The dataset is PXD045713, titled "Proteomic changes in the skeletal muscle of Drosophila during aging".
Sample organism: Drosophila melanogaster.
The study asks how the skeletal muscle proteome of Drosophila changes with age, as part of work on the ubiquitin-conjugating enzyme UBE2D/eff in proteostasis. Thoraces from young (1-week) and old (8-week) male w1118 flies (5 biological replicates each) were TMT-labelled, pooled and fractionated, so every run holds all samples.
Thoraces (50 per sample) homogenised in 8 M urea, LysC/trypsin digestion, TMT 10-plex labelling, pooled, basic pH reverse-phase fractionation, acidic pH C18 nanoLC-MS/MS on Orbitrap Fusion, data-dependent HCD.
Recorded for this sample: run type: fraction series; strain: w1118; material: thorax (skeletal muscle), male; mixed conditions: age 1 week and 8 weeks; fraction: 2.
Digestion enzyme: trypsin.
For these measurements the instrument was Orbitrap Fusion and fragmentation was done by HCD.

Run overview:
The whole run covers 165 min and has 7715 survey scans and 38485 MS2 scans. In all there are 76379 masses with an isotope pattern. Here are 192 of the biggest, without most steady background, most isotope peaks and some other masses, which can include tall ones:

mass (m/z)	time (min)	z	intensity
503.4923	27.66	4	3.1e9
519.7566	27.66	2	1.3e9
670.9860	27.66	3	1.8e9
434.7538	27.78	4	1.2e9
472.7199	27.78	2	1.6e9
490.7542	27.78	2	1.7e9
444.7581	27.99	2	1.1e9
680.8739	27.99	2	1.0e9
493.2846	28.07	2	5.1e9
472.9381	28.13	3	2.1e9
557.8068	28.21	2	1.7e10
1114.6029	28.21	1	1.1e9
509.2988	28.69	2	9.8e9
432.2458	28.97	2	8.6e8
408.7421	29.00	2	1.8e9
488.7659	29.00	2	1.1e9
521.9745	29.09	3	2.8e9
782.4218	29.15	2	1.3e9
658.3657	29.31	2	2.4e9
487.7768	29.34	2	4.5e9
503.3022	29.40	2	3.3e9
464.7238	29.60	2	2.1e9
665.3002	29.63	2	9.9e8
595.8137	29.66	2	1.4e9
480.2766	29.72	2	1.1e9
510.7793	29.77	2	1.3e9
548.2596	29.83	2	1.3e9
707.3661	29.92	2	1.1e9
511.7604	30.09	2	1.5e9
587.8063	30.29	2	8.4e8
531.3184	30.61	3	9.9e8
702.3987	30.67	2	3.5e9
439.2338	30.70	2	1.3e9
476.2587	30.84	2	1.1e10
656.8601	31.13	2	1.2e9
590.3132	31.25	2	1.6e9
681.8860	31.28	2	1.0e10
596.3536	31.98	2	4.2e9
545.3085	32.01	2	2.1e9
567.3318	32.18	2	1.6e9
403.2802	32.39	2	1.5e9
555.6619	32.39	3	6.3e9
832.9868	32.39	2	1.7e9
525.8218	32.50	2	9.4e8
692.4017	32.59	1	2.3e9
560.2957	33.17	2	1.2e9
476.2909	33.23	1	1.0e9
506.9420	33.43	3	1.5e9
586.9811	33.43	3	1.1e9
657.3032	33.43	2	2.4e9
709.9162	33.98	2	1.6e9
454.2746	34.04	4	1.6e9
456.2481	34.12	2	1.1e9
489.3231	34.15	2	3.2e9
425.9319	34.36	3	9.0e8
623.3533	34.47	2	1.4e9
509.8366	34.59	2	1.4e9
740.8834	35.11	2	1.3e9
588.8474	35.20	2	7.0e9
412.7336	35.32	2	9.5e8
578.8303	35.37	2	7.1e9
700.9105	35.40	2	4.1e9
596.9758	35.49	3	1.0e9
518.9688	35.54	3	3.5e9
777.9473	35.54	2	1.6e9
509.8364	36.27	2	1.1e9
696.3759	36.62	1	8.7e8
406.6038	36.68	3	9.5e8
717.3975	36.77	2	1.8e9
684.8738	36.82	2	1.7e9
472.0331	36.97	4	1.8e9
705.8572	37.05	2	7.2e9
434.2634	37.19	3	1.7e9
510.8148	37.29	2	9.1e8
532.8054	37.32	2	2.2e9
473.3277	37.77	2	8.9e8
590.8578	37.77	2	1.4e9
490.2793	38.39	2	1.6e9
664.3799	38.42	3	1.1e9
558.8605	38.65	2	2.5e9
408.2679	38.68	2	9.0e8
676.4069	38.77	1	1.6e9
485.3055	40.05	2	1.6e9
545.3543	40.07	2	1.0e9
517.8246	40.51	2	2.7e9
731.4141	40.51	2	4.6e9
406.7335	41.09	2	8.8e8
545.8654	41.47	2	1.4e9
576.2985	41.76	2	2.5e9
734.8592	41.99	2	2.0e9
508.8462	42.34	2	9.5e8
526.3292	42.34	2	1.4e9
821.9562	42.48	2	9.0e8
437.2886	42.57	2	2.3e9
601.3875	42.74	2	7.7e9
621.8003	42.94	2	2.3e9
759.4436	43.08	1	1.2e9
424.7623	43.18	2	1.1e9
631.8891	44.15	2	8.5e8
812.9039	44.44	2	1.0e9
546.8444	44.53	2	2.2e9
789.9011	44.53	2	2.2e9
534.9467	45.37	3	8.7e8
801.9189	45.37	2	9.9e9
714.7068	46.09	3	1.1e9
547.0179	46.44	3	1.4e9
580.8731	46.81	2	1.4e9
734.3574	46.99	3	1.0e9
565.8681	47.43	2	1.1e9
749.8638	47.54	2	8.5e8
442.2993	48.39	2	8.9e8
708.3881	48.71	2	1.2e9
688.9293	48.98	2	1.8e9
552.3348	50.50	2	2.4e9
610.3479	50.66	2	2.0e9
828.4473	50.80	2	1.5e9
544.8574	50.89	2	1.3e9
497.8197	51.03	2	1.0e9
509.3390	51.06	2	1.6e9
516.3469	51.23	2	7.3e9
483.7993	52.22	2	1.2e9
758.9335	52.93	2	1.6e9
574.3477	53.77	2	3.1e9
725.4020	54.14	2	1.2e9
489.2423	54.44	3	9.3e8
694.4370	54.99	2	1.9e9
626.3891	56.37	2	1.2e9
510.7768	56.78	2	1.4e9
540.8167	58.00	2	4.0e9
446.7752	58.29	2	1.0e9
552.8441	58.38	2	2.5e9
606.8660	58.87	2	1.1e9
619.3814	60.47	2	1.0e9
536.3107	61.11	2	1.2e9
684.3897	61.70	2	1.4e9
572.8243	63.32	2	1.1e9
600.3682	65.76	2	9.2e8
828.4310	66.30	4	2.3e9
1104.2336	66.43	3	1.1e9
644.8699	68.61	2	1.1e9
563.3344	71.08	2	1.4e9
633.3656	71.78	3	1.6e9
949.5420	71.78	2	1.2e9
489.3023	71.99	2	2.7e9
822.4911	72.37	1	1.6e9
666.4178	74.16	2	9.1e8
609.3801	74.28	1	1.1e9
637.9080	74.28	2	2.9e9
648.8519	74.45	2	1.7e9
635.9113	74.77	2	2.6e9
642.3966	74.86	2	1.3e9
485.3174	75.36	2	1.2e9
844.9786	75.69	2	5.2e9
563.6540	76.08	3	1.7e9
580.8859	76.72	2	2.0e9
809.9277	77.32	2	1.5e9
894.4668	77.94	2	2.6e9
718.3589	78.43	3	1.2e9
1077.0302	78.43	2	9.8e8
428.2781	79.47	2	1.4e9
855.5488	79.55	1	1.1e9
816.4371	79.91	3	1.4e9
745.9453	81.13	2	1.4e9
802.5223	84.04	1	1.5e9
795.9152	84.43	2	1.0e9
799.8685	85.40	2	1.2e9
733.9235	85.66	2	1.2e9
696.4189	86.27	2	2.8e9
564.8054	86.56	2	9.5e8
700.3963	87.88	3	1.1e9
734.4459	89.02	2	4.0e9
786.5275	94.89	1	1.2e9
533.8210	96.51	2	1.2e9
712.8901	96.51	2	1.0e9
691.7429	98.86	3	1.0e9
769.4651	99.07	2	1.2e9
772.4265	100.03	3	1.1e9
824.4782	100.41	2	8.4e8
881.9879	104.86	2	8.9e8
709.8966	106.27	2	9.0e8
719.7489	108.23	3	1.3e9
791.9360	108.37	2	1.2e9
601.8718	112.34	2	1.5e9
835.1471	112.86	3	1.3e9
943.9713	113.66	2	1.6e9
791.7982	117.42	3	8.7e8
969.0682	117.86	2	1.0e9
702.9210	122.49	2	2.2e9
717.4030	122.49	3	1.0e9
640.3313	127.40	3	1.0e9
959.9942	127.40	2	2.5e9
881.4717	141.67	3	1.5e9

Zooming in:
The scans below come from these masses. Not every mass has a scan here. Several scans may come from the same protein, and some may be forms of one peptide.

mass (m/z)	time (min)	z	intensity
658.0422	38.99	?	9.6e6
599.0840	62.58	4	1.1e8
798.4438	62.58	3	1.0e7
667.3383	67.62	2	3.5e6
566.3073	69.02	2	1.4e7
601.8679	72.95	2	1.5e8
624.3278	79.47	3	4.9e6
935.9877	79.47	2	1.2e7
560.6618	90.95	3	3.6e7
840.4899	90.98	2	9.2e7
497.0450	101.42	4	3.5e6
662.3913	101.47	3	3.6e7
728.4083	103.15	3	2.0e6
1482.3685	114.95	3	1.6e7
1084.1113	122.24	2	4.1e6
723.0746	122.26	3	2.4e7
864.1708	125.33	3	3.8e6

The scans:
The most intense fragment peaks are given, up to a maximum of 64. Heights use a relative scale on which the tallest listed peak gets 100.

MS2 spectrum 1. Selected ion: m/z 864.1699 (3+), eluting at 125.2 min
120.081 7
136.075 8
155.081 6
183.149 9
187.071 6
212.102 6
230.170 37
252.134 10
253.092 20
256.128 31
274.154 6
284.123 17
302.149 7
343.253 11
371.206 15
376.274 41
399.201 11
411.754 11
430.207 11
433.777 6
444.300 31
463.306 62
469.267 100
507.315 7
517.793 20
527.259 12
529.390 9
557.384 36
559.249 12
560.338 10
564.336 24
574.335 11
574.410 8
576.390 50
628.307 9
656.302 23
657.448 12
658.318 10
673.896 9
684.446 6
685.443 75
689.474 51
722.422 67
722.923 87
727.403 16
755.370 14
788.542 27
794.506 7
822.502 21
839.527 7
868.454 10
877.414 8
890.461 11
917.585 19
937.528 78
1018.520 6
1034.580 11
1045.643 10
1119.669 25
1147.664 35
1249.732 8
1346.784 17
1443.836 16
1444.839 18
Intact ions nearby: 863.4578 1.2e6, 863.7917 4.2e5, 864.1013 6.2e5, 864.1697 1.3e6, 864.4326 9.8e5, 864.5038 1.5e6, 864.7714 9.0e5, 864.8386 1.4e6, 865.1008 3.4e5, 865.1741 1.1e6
Match: (+229.16)-LTIQHDPLPPGFQEVLLSK(+229.16), probability 99%
Marked peaks: imm. F at 120.081, PG internal at 155.081, whole tag at 230.170, PPG internal at 252.134, HD internal at 253.092, PGF internal at 302.149, b1 at 343.253, y1 at 376.274, PPGF internal at 399.201, b5^2+ at 411.754, PGFQ internal at 430.207, b2 at 444.300, y2 at 463.306, b6^2+ at 469.267, b7^2+ at 517.793, PPGFQ internal at 527.259, a3 at 529.390, b3 at 557.384, PGFQE internal at 559.249, b8^2+ at 574.335, y3 at 576.390, PPGFQE internal at 656.302, a4 at 657.448, PGFQEV internal at 658.318, y10^2+ at 673.896, b4 at 685.443, y4 at 689.474, y11^2+ at 722.422, y11^2+ isotope at 722.923, y5 at 788.542, a5 at 794.506, b5 at 822.502, y6 at 917.585, b6 at 937.528, b7 at 1034.580, y7 at 1045.643, a8 at 1119.669, b8 at 1147.664, y9 at 1249.732, y10 at 1346.784, y11 at 1443.836, y11 isotope at 1444.839

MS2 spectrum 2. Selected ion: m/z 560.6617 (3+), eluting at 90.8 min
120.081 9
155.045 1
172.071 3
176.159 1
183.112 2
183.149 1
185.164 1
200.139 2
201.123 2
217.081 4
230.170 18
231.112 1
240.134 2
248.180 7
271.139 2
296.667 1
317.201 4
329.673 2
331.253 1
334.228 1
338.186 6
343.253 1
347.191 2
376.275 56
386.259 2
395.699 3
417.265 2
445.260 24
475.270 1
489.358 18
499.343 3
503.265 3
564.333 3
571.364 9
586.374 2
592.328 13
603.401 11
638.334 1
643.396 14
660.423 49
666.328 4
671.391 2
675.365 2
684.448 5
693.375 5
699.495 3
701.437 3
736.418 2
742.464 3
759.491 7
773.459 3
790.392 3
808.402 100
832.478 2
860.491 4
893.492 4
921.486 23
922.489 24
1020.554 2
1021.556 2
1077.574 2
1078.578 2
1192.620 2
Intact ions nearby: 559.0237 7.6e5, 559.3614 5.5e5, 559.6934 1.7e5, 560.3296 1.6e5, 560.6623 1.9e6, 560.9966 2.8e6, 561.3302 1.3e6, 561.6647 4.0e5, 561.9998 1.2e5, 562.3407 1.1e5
Match: (+229.16)-SQFTDLVGNIK(+229.16), probability 99%
Marked peaks: imm. F at 120.081, GN internal at 172.071, TD internal at 217.081, whole tag at 230.170, VGN internal at 271.139, b1 at 317.201, y1 at 376.275, a2 at 417.265, b2 at 445.260, y2 at 489.358, a3 at 564.333, y3-NH3 at 586.374, b3 at 592.328, y3 at 603.401, y4-NH3 at 643.396, y4 at 660.423, b4-H2O at 675.365, b4 at 693.375, y5-NH3 at 742.464, y5 at 759.491, b5-H2O at 790.392, b5 at 808.402, a6 at 893.492, b6 at 921.486, b6 isotope at 922.489, b7 at 1020.554, b7 isotope at 1021.556, b8 at 1077.574, b8 isotope at 1078.578

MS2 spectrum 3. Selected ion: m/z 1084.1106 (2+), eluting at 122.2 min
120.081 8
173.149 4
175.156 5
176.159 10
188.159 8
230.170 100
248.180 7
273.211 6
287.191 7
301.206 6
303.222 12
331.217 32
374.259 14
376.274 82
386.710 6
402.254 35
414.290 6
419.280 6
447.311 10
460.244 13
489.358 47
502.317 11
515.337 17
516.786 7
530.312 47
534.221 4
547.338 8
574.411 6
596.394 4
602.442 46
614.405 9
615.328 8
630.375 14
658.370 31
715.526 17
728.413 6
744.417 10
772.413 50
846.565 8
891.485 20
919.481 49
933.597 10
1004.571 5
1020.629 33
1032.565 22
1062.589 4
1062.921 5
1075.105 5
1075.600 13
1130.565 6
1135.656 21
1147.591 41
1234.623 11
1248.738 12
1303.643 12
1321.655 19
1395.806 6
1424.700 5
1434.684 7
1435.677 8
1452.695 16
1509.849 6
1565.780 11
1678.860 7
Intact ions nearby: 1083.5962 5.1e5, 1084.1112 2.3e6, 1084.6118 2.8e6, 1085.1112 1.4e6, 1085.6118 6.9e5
Match: (+229.16)-TAQQNFIDSSMILLK(+229.16), probability 99%
Marked peaks: imm. F at 120.081, whole tag at 230.170, a1 at 303.222, b1 at 331.217, a2 at 374.259, y1 at 376.274, b2 at 402.254, y2 at 489.358, a3 at 502.317, b3 at 530.312, y3 at 602.442, a4 at 630.375, b4 at 658.370, y4 at 715.526, a5 at 744.417, b5 at 772.413, y5 at 846.565, a6 at 891.485, b6 at 919.481, y6 at 933.597, a7 at 1004.571, y7 at 1020.629, b7 at 1032.565, parent-H2O^2+ at 1075.105, parent-NH3^2+ at 1075.600, b8-NH3 at 1130.565, y8 at 1135.656, b8 at 1147.591, b9 at 1234.623, y9 at 1248.738, b10-H2O at 1303.643, b10 at 1321.655, y10 at 1395.806, a11 at 1424.700, b11-H2O at 1434.684, b11-NH3 at 1435.677, b11 at 1452.695, y11 at 1509.849, b12 at 1565.780, b13 at 1678.860

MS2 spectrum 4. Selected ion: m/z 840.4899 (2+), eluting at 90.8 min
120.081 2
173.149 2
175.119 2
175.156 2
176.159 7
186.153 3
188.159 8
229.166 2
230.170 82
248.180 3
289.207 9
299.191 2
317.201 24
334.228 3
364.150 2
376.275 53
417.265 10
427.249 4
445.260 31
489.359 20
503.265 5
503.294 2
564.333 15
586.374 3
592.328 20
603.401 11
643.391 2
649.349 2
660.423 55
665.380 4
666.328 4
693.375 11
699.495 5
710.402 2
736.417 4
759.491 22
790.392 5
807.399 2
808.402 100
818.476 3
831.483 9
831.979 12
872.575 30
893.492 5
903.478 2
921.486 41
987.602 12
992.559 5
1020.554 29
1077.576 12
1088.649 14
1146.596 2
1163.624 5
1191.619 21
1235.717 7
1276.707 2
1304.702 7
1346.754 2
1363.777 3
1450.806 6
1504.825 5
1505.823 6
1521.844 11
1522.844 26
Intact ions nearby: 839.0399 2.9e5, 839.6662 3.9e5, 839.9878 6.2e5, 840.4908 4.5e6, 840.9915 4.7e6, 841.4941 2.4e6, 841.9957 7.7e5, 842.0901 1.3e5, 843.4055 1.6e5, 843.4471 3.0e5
Same neutral mass as scan 2, at another charge and at about the same time. Recurring here: scan 2's b6, b7, b8, y1, y2, y3, y4 and y5.
Match: (+229.16)-SQFTDLVGNIK(+229.16), probability 99%
Marked peaks: imm. F at 120.081, whole tag at 230.170, a1 at 289.207, b1 at 317.201, FTD internal at 364.150, y1 at 376.275, a2 at 417.265, b2-H2O at 427.249, b2 at 445.260, y2 at 489.359, a3 at 564.333, y3-NH3 at 586.374, b3 at 592.328, y3 at 603.401, y4-NH3 at 643.391, y4 at 660.423, a4 at 665.380, b4 at 693.375, y5 at 759.491, b5-H2O at 790.392, b5 at 808.402, parent-H2O^2+ at 831.483, parent-NH3^2+ at 831.979, y6 at 872.575, a6 at 893.492, b6-H2O at 903.478, b6 at 921.486, y7 at 987.602, a7 at 992.559, b7 at 1020.554, b8 at 1077.576, y8 at 1088.649, a9 at 1163.624, b9 at 1191.619, y9 at 1235.717, a10 at 1276.707, b10 at 1304.702, y10-NH3 at 1346.754, y10 at 1363.777

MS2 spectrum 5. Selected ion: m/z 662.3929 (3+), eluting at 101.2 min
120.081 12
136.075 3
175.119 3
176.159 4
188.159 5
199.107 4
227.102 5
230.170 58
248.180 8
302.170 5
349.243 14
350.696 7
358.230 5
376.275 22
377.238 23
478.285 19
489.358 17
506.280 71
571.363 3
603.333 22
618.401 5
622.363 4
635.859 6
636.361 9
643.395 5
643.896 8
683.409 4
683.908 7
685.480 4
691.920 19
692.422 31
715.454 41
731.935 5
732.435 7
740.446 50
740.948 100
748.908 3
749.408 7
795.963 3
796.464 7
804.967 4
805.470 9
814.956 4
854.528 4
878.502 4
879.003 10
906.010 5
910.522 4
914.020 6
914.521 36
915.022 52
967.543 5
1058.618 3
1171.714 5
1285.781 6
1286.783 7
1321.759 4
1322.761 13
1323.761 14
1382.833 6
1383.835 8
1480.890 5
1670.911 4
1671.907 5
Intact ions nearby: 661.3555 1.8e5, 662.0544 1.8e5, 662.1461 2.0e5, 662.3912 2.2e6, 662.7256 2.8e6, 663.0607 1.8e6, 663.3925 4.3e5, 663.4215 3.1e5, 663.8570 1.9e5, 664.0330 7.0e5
Match: (+229.16)-FEPPPLGFRPEIK(+229.16), probability 99%
Marked peaks: imm. F at 120.081, EP-CO internal at 199.107, EP internal at 227.102, whole tag at 230.170, a1 at 349.243, y4^2+ at 358.230, y1 at 376.275, b1 at 377.238, a2 at 478.285, y2 at 489.358, b2 at 506.280, b3 at 603.333, y3 at 618.401, b9^2+ at 635.859, b9^2+ isotope at 636.361, y9^2+ at 643.395, y10-NH3^2+ at 683.409, y10-NH3^2+ isotope at 683.908, y10^2+ at 691.920, y10^2+ isotope at 692.422, y4 at 715.454, y11-NH3^2+ at 731.935, y11-NH3^2+ isotope at 732.435, y11^2+ at 740.446, b11^2+ at 748.908, y12-H2O^2+ at 795.963, y12^2+ at 804.967, y5-NH3 at 854.528, b6 at 910.522, b7 at 967.543, y7-NH3 at 1058.618, y9 at 1285.781, y9 isotope at 1286.783, y10 at 1382.833, y10 isotope at 1383.835

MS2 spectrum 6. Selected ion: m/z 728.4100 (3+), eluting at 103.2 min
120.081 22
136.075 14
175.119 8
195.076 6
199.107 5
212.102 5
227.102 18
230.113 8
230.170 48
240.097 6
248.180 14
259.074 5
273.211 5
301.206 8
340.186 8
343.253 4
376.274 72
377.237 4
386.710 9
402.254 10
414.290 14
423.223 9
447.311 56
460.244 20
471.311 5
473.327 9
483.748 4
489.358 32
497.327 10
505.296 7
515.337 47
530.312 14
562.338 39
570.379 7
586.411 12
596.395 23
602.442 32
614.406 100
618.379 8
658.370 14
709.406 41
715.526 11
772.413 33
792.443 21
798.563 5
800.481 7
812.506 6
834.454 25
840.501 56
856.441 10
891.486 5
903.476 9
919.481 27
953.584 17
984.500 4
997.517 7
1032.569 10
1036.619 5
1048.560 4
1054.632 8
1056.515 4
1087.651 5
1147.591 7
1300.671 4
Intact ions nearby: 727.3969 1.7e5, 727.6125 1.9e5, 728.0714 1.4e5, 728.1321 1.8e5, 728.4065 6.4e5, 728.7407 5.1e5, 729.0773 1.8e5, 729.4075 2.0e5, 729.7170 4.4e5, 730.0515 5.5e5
Relative to scan 3, this peptide measures about 16.00 Da heavier. Shared peaks include scan 3's b5, b6, b7, b8, y1, y2, y3 and y4. Moved by the same mass: scan 3's y7 to 1036.619.
Match: (+229.16)-TAQQNFIDSSM(+15.99)ILLK(+229.16), probability 99%
Marked peaks: imm. F at 120.081, whole tag at 230.170, y1 at 376.274, b2 at 402.254, y2 at 489.358, b3 at 530.312, y3 at 602.442, b4 at 658.370, y4 at 715.526, b5 at 772.413, y5-CH4SO at 798.563, y13^2+ at 891.486, b6 at 919.481, b7 at 1032.569, y7 at 1036.619, y8-CH4SO at 1087.651, b8 at 1147.591

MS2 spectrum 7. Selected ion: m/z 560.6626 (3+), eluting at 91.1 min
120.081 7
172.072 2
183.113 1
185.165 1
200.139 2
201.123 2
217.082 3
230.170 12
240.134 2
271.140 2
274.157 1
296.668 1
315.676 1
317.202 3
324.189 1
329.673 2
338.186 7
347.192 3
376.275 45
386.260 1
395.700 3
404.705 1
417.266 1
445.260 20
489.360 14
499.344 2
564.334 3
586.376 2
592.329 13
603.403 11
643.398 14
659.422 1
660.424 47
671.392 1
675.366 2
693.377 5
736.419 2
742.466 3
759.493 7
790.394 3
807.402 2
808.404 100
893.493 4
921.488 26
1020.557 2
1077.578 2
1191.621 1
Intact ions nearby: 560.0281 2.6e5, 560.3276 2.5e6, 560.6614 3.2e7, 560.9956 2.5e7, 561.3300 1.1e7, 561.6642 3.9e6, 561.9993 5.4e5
The same neutral mass as scan 4, in a different charge state and at about the same time. Recurring here: scan 4's b7, b8, b9, y1, y2, y3, y4 and y5.
Match: (+229.16)-SQFTDLVGNIK(+229.16), probability 99%
Marked peaks: imm. F at 120.081, GN internal at 172.072, TD internal at 217.082, whole tag at 230.170, VGN internal at 271.140, b1 at 317.202, y1 at 376.275, a2 at 417.266, b2 at 445.260, y2 at 489.360, a3 at 564.334, y3-NH3 at 586.376, b3 at 592.329, y3 at 603.403, y4-NH3 at 643.398, y4 at 660.424, b4-H2O at 675.366, b4 at 693.377, y5-NH3 at 742.466, y5 at 759.493, b5-H2O at 790.394, b5 at 808.404, a6 at 893.493, b6 at 921.488, b7 at 1020.557, b8 at 1077.578, b9 at 1191.621

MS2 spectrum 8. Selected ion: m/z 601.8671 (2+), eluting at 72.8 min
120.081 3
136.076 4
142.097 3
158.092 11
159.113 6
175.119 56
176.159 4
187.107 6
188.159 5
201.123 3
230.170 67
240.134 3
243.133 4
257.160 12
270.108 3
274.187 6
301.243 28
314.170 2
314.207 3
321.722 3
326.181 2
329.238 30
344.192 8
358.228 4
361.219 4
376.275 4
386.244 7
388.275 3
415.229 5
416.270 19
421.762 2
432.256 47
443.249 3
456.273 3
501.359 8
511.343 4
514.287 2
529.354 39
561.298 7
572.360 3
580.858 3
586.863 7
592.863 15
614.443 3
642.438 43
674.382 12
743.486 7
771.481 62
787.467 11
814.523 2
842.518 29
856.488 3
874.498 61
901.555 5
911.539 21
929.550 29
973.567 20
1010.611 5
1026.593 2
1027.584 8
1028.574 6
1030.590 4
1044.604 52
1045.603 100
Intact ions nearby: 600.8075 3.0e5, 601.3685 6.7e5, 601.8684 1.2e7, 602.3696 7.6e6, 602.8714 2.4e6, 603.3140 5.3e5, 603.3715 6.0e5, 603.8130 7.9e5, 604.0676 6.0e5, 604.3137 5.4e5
Match: (+229.16)-VSLLEASVR, probability 99%
Marked peaks: y1-NH3 at 158.092, SV-CO internal at 159.113, y1 at 175.119, SV internal at 187.107, SL internal at 201.123, whole tag at 230.170, LE internal at 243.133, y2-NH3 at 257.160, y2 at 274.187, a1 at 301.243, LEA internal at 314.170, SLL internal at 314.207, b1 at 329.238, y3-NH3 at 344.192, y3 at 361.219, a2 at 388.275, y4-NH3 at 415.229, b2 at 416.270, y4 at 432.256, SLLE internal at 443.249, a3 at 501.359, b3-H2O at 511.343, b3 at 529.354, y5 at 561.298, parent-H2O^2+ at 592.863, a4 at 614.443, b4 at 642.438, y6 at 674.382, a5 at 743.486, b5 at 771.481, y7 at 787.467, a6 at 814.523, b6 at 842.518, y8-H2O at 856.488, y8 at 874.498, a7 at 901.555, b7-H2O at 911.539, b7 at 929.550, b8-H2O at 1010.611

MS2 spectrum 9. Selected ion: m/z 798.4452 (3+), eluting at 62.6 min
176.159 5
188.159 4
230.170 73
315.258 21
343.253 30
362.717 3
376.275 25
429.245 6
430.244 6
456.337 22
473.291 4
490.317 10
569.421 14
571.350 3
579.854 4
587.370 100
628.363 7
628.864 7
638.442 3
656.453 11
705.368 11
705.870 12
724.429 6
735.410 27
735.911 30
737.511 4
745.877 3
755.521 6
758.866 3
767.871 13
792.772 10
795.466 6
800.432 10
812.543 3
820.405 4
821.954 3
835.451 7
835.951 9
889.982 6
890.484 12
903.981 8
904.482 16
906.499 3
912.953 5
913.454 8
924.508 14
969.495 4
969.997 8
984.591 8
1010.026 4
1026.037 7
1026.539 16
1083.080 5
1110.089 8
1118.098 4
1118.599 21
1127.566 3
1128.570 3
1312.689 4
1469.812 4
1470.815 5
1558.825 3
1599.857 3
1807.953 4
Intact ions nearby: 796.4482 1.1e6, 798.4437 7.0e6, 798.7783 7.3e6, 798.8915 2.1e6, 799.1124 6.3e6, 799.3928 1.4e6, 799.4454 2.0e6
Match: (+229.16)-ILLSVGGDRDVDEAHPNK(+229.16), probability 99%
Marked peaks: whole tag at 230.170, a1 at 315.258, b1 at 343.253, y4^2+ at 362.717, y1 at 376.275, b2 at 456.337, y2-NH3 at 473.291, y2 at 490.317, b3 at 569.421, y3 at 587.370, b10^2+ at 628.363, b10^2+ isotope at 628.864, b4-H2O at 638.442, b4 at 656.453, y10^2+ at 705.368, y10^2+ isotope at 705.870, y4 at 724.429, b12^2+ at 735.410, b12^2+ isotope at 735.911, b5-H2O at 737.511, b5 at 755.521, parent-NH3^3+ at 792.772, y5 at 795.466, b6 at 812.543, b14^2+ at 835.451, b14^2+ isotope at 835.951, b15^2+ at 903.981, b15^2+ isotope at 904.482, y6-H2O at 906.499, y15^2+ at 912.953, y15^2+ isotope at 913.454, y6 at 924.508, y16^2+ at 969.495, y16^2+ isotope at 969.997, b8 at 984.591, y17^2+ at 1026.037, y17^2+ isotope at 1026.539, b12 at 1469.812, b12 isotope at 1470.815

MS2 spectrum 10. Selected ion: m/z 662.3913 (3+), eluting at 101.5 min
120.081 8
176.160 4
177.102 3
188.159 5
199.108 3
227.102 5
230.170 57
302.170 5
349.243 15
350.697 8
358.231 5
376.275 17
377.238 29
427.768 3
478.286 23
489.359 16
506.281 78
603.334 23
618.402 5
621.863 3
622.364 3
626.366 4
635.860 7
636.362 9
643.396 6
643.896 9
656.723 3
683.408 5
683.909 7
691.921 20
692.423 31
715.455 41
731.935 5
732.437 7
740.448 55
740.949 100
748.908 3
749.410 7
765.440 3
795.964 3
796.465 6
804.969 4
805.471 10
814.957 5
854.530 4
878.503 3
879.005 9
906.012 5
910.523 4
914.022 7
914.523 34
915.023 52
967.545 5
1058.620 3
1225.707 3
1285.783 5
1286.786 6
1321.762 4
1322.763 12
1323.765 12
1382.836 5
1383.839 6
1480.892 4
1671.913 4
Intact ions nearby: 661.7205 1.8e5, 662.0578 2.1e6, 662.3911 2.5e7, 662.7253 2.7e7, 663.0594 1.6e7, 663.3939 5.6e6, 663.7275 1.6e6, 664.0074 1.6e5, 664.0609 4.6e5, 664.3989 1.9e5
The same precursor as scan 5 and at about the same time. Shared peaks include scan 5's y4, y4^2+, y9, y9^2+, y10, y10^2+, y11^2+ and y12^2+.
Match: (+229.16)-FEPPPLGFRPEIK(+229.16), probability 99%
Marked peaks: imm. F at 120.081, EP-CO internal at 199.108, EP internal at 227.102, whole tag at 230.170, a1 at 349.243, y4^2+ at 358.231, y1 at 376.275, b1 at 377.238, y5-NH3^2+ at 427.768, a2 at 478.286, y2 at 489.359, b2 at 506.281, b3 at 603.334, y3 at 618.402, b9^2+ at 635.860, b9^2+ isotope at 636.362, y9^2+ at 643.396, y9^2+ isotope at 643.896, y10-NH3^2+ at 683.408, y10-NH3^2+ isotope at 683.909, y10^2+ at 691.921, y10^2+ isotope at 692.423, y4 at 715.455, y11-NH3^2+ at 731.935, y11-NH3^2+ isotope at 732.437, y11^2+ at 740.448, b11^2+ at 748.908, y12-H2O^2+ at 795.964, y12^2+ at 804.969, y5-NH3 at 854.530, b6 at 910.523, b7 at 967.545, y7-NH3 at 1058.620, y9 at 1285.783, y9 isotope at 1286.786, y10 at 1382.836, y10 isotope at 1383.839

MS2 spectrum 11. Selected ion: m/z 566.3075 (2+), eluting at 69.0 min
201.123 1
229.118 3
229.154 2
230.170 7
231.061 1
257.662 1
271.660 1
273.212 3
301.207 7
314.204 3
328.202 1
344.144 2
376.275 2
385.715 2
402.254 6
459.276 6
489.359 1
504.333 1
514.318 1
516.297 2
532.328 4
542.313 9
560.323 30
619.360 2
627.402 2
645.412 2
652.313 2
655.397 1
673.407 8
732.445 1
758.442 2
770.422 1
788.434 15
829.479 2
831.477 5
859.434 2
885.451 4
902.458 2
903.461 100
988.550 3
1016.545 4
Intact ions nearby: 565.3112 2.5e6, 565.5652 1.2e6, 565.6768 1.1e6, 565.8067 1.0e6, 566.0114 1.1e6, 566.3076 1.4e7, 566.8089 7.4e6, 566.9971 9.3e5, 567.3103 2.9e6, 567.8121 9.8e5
Match: (+229.16)-ATGTLDDLP, probability 99%
Marked peaks: LD-CO internal at 201.123, LD internal at 229.118, y2 at 229.154, whole tag at 230.170, DD internal at 231.061, a1 at 273.212, b1 at 301.207, LDD internal at 344.144, b2 at 402.254, b3 at 459.276, a4 at 532.328, b4-H2O at 542.313, b4 at 560.323, a5 at 645.412, b5-H2O at 655.397, b5 at 673.407, b6-H2O at 770.422, b6 at 788.434, b7-H2O at 885.451, b7 at 903.461, a8 at 988.550, b8 at 1016.545

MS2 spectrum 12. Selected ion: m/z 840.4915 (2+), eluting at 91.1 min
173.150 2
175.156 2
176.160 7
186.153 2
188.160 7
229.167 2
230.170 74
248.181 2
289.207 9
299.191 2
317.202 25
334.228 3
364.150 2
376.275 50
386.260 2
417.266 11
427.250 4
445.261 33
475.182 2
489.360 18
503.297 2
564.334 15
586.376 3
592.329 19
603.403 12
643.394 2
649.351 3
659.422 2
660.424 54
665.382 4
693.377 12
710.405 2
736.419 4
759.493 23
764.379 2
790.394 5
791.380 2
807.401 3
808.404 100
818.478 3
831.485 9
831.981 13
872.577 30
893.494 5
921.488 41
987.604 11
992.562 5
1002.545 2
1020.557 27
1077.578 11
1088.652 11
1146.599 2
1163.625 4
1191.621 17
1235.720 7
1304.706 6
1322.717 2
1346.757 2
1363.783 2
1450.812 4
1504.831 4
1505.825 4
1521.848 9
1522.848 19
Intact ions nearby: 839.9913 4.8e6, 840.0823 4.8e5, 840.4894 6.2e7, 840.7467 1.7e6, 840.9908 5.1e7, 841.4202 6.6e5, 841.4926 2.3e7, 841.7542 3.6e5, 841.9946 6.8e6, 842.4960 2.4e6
Same neutral mass as scan 7, in a different charge state and at about the same time. The peaks in common include scan 7's b7, b8, b9, y1, y2, y3, y4 and y5.
Match: (+229.16)-SQFTDLVGNIK(+229.16), probability 99%
Marked peaks: whole tag at 230.170, a1 at 289.207, b1 at 317.202, FTD internal at 364.150, y1 at 376.275, a2 at 417.266, b2-H2O at 427.250, b2 at 445.261, y2 at 489.360, a3 at 564.334, y3-NH3 at 586.376, b3 at 592.329, y3 at 603.403, y4-NH3 at 643.394, y4 at 660.424, a4 at 665.382, b4 at 693.377, y5 at 759.493, b5-H2O at 790.394, b5-NH3 at 791.380, b5 at 808.404, parent-H2O^2+ at 831.485, parent-NH3^2+ at 831.981, y6 at 872.577, a6 at 893.494, b6 at 921.488, y7 at 987.604, a7 at 992.562, b7-H2O at 1002.545, b7 at 1020.557, b8 at 1077.578, y8 at 1088.652, a9 at 1163.625, b9 at 1191.621, y9 at 1235.720, b10 at 1304.706, y10-NH3 at 1346.757, y10 at 1363.783

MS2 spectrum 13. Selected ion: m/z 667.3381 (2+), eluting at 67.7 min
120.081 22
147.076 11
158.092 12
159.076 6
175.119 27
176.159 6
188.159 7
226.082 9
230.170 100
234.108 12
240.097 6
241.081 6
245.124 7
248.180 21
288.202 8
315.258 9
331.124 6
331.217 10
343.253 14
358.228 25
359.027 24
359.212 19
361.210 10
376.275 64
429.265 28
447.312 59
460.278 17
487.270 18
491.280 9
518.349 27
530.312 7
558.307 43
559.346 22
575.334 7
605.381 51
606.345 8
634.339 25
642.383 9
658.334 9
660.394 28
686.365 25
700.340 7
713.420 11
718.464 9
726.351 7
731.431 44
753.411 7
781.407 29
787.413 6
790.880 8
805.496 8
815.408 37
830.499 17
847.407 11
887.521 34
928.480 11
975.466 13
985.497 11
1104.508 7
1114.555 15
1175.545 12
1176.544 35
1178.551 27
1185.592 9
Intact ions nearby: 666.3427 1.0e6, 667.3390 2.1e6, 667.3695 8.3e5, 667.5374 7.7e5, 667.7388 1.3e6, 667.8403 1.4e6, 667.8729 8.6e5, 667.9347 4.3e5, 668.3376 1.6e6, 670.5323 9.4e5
Match: (+229.16)-EQFFFGSSR, probability 99%
Marked peaks: imm. F at 120.081, y1-NH3 at 158.092, y1 at 175.119, whole tag at 230.170, y2-NH3 at 245.124, a1 at 331.217, b1 at 359.212, b2 at 487.270, a3 at 606.345, b3 at 634.339, parent-H2O^2+ at 658.334, y6 at 700.340, a4 at 753.411, b4 at 781.407, y7 at 847.407, b5 at 928.480, y8 at 975.466, b6 at 985.497

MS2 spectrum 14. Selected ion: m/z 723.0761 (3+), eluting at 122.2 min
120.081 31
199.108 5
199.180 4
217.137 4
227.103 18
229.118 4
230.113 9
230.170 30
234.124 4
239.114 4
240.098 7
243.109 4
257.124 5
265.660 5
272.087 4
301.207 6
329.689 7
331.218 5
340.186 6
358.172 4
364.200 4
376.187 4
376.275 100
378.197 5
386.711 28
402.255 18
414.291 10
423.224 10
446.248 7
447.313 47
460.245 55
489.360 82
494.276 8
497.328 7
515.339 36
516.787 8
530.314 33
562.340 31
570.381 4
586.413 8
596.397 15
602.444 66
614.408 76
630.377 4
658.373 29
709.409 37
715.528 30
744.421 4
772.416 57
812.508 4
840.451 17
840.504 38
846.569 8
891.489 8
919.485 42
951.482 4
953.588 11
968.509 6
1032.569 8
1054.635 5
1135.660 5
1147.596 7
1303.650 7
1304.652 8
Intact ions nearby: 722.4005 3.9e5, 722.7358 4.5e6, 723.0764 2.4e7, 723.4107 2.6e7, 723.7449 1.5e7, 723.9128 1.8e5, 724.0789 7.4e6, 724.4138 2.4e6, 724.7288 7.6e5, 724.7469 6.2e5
The same neutral mass as scan 3, in a different charge state and at about the same time. The peaks in common include scan 3's b7, b8, y1, y2, y3, y4, y5 and y8.
Match: (+229.16)-TAQQNFIDSSMILLK(+229.16), probability 99%
Marked peaks: imm. F at 120.081, ID internal at 229.118, whole tag at 230.170, QN internal at 243.109, QQ internal at 257.124, b1 at 331.218, FID internal at 376.187, y1 at 376.275, b2 at 402.255, y2 at 489.360, b3 at 530.314, y3 at 602.444, a4 at 630.377, b4 at 658.373, y4 at 715.528, a5 at 744.421, b5 at 772.416, y5 at 846.569, a6 at 891.489, b6 at 919.485, b7 at 1032.569, y8 at 1135.660, b8 at 1147.596, b10-H2O at 1303.650, b10-H2O isotope at 1304.652
Likely co-fragmented peptide: (+229.16)-ALTVPELTQQM(+15.99)FDAK(+229.16), 3+, precursor 722.73. Ions: b2 at 414.291, y2 at 447.313, b3 at 515.339, y3 at 562.340, b4 at 614.408, y4 at 709.409, b6 at 840.504, b7 at 953.588, b8 at 1054.635

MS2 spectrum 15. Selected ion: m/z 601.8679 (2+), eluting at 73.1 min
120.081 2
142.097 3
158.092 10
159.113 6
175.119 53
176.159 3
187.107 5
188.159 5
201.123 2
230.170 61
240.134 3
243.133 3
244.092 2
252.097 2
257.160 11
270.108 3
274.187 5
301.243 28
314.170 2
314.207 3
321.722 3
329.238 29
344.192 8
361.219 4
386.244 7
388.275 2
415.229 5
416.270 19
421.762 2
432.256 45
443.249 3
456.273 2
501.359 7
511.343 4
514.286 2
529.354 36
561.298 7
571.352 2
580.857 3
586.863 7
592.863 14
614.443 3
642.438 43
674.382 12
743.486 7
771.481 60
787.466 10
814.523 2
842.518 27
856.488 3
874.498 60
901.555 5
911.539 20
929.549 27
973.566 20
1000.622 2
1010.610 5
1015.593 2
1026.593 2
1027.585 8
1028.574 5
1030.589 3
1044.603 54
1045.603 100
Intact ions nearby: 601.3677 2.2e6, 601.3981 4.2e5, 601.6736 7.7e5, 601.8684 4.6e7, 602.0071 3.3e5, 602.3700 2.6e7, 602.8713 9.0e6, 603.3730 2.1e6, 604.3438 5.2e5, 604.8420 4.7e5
The same precursor as scan 8 and at about the same time. The peaks in common include that scan's y1, y2, y3, y4, y5, y6, y7 and y8.
Match: (+229.16)-VSLLEASVR, probability 99%
Marked peaks: y1-NH3 at 158.092, SV-CO internal at 159.113, y1 at 175.119, SV internal at 187.107, SL internal at 201.123, whole tag at 230.170, LE internal at 243.133, y2-NH3 at 257.160, y2 at 274.187, a1 at 301.243, LEA internal at 314.170, SLL internal at 314.207, b1 at 329.238, y3-NH3 at 344.192, y3 at 361.219, a2 at 388.275, y4-NH3 at 415.229, b2 at 416.270, y4 at 432.256, SLLE internal at 443.249, a3 at 501.359, b3-H2O at 511.343, b3 at 529.354, y5 at 561.298, parent-H2O^2+ at 592.863, a4 at 614.443, b4 at 642.438, y6 at 674.382, a5 at 743.486, b5 at 771.481, y7 at 787.466, a6 at 814.523, b6 at 842.518, y8-H2O at 856.488, y8 at 874.498, a7 at 901.555, b7-H2O at 911.539, b7 at 929.549, b8-H2O at 1010.610

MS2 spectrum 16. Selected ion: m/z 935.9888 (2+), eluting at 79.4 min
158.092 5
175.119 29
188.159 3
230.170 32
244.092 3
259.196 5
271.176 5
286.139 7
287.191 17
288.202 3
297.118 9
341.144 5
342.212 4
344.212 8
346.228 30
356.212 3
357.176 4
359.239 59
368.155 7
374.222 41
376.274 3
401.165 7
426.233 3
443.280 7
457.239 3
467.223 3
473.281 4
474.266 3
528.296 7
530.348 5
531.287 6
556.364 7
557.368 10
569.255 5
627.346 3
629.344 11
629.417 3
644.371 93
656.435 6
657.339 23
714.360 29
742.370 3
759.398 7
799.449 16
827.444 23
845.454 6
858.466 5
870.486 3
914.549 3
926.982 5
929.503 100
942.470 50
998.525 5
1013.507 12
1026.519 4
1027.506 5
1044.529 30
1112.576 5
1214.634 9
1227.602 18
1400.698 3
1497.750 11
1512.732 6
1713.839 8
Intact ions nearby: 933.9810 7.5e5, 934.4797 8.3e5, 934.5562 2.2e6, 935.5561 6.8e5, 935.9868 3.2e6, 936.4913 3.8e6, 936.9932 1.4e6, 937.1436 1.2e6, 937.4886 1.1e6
Match: (+229.16)-GSPGEGIDAVDLGDALR, probability 99%
Marked peaks: y1-NH3 at 158.092, y1 at 175.119, whole tag at 230.170, GEG internal at 244.092, a1 at 259.196, y2-NH3 at 271.176, GID internal at 286.139, b1 at 287.191, y2 at 288.202, PGEG internal at 341.144, y3-NH3 at 342.212, a2 at 346.228, b2-H2O at 356.212, GEGI internal at 357.176, y3 at 359.239, b2 at 374.222, DAVD internal at 401.165, a3 at 443.280, y4-NH3 at 457.239, y4 at 474.266, b4 at 528.296, y5 at 531.287, PGEGID internal at 569.255, y6-NH3 at 627.346, a5 at 629.344, y6 at 644.371, b5 at 657.339, b6 at 714.360, y7-NH3 at 742.370, y7 at 759.398, a7 at 799.449, b7 at 827.444, y8 at 858.466, parent-H2O^2+ at 926.982, y9 at 929.503, b8 at 942.470, b9 at 1013.507, y10-H2O at 1026.519, y10-NH3 at 1027.506, y10 at 1044.529, b10 at 1112.576, y12 at 1214.634, b11 at 1227.602, y14 at 1400.698, y15 at 1497.750, b14 at 1512.732

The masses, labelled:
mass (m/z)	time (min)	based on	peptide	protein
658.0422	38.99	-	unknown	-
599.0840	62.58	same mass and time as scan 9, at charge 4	(+229.16)-ILLSVGGDRDVDEAHPNK(+229.16)	Idgf1
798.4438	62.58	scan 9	(+229.16)-ILLSVGGDRDVDEAHPNK(+229.16)	Idgf1
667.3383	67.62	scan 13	(+229.16)-EQFFFGSSR	scrib
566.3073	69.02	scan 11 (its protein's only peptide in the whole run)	(+229.16)-ATGTLDDLP	LD35843p (Q7K1W5) (rests on one peptide)
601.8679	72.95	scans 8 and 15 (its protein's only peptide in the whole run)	(+229.16)-VSLLEASVR	Coq3 (rests on one peptide)
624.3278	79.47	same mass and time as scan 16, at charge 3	(+229.16)-GSPGEGIDAVDLGDALR	Mlc1
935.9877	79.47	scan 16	(+229.16)-GSPGEGIDAVDLGDALR	Mlc1
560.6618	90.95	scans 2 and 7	(+229.16)-SQFTDLVGNIK(+229.16)	Idgf1
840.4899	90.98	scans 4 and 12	(+229.16)-SQFTDLVGNIK(+229.16)	Idgf1
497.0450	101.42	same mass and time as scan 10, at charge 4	(+229.16)-FEPPPLGFRPEIK(+229.16)	Uncharacterized protein, isoform G (A8DYZ9)
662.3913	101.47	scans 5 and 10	(+229.16)-FEPPPLGFRPEIK(+229.16)	Uncharacterized protein, isoform G (A8DYZ9)
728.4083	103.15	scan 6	(+229.16)-TAQQNFIDSSM(+15.99)ILLK(+229.16)	Idgf1
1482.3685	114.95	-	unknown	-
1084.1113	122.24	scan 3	(+229.16)-TAQQNFIDSSMILLK(+229.16)	Idgf1
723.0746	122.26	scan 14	(+229.16)-TAQQNFIDSSMILLK(+229.16)	Idgf1
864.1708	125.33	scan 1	(+229.16)-LTIQHDPLPPGFQEVLLSK(+229.16)	scrib

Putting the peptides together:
- Scans 1 and 13: 2 peptides of Scribble, isoform N (scrib, A0A0B4K6I1). These scans cover residues 1348-1366 and 1988-1996 of its 2554 residues.
- Scans 2, 3, 4, 6, 7, 9, 12 and 14: 3 peptides of Chitinase-like protein Idgf1 (Idgf1, Q8MM24). These scans cover residues 97-114, 124-138 and 189-199 of its 439 residues.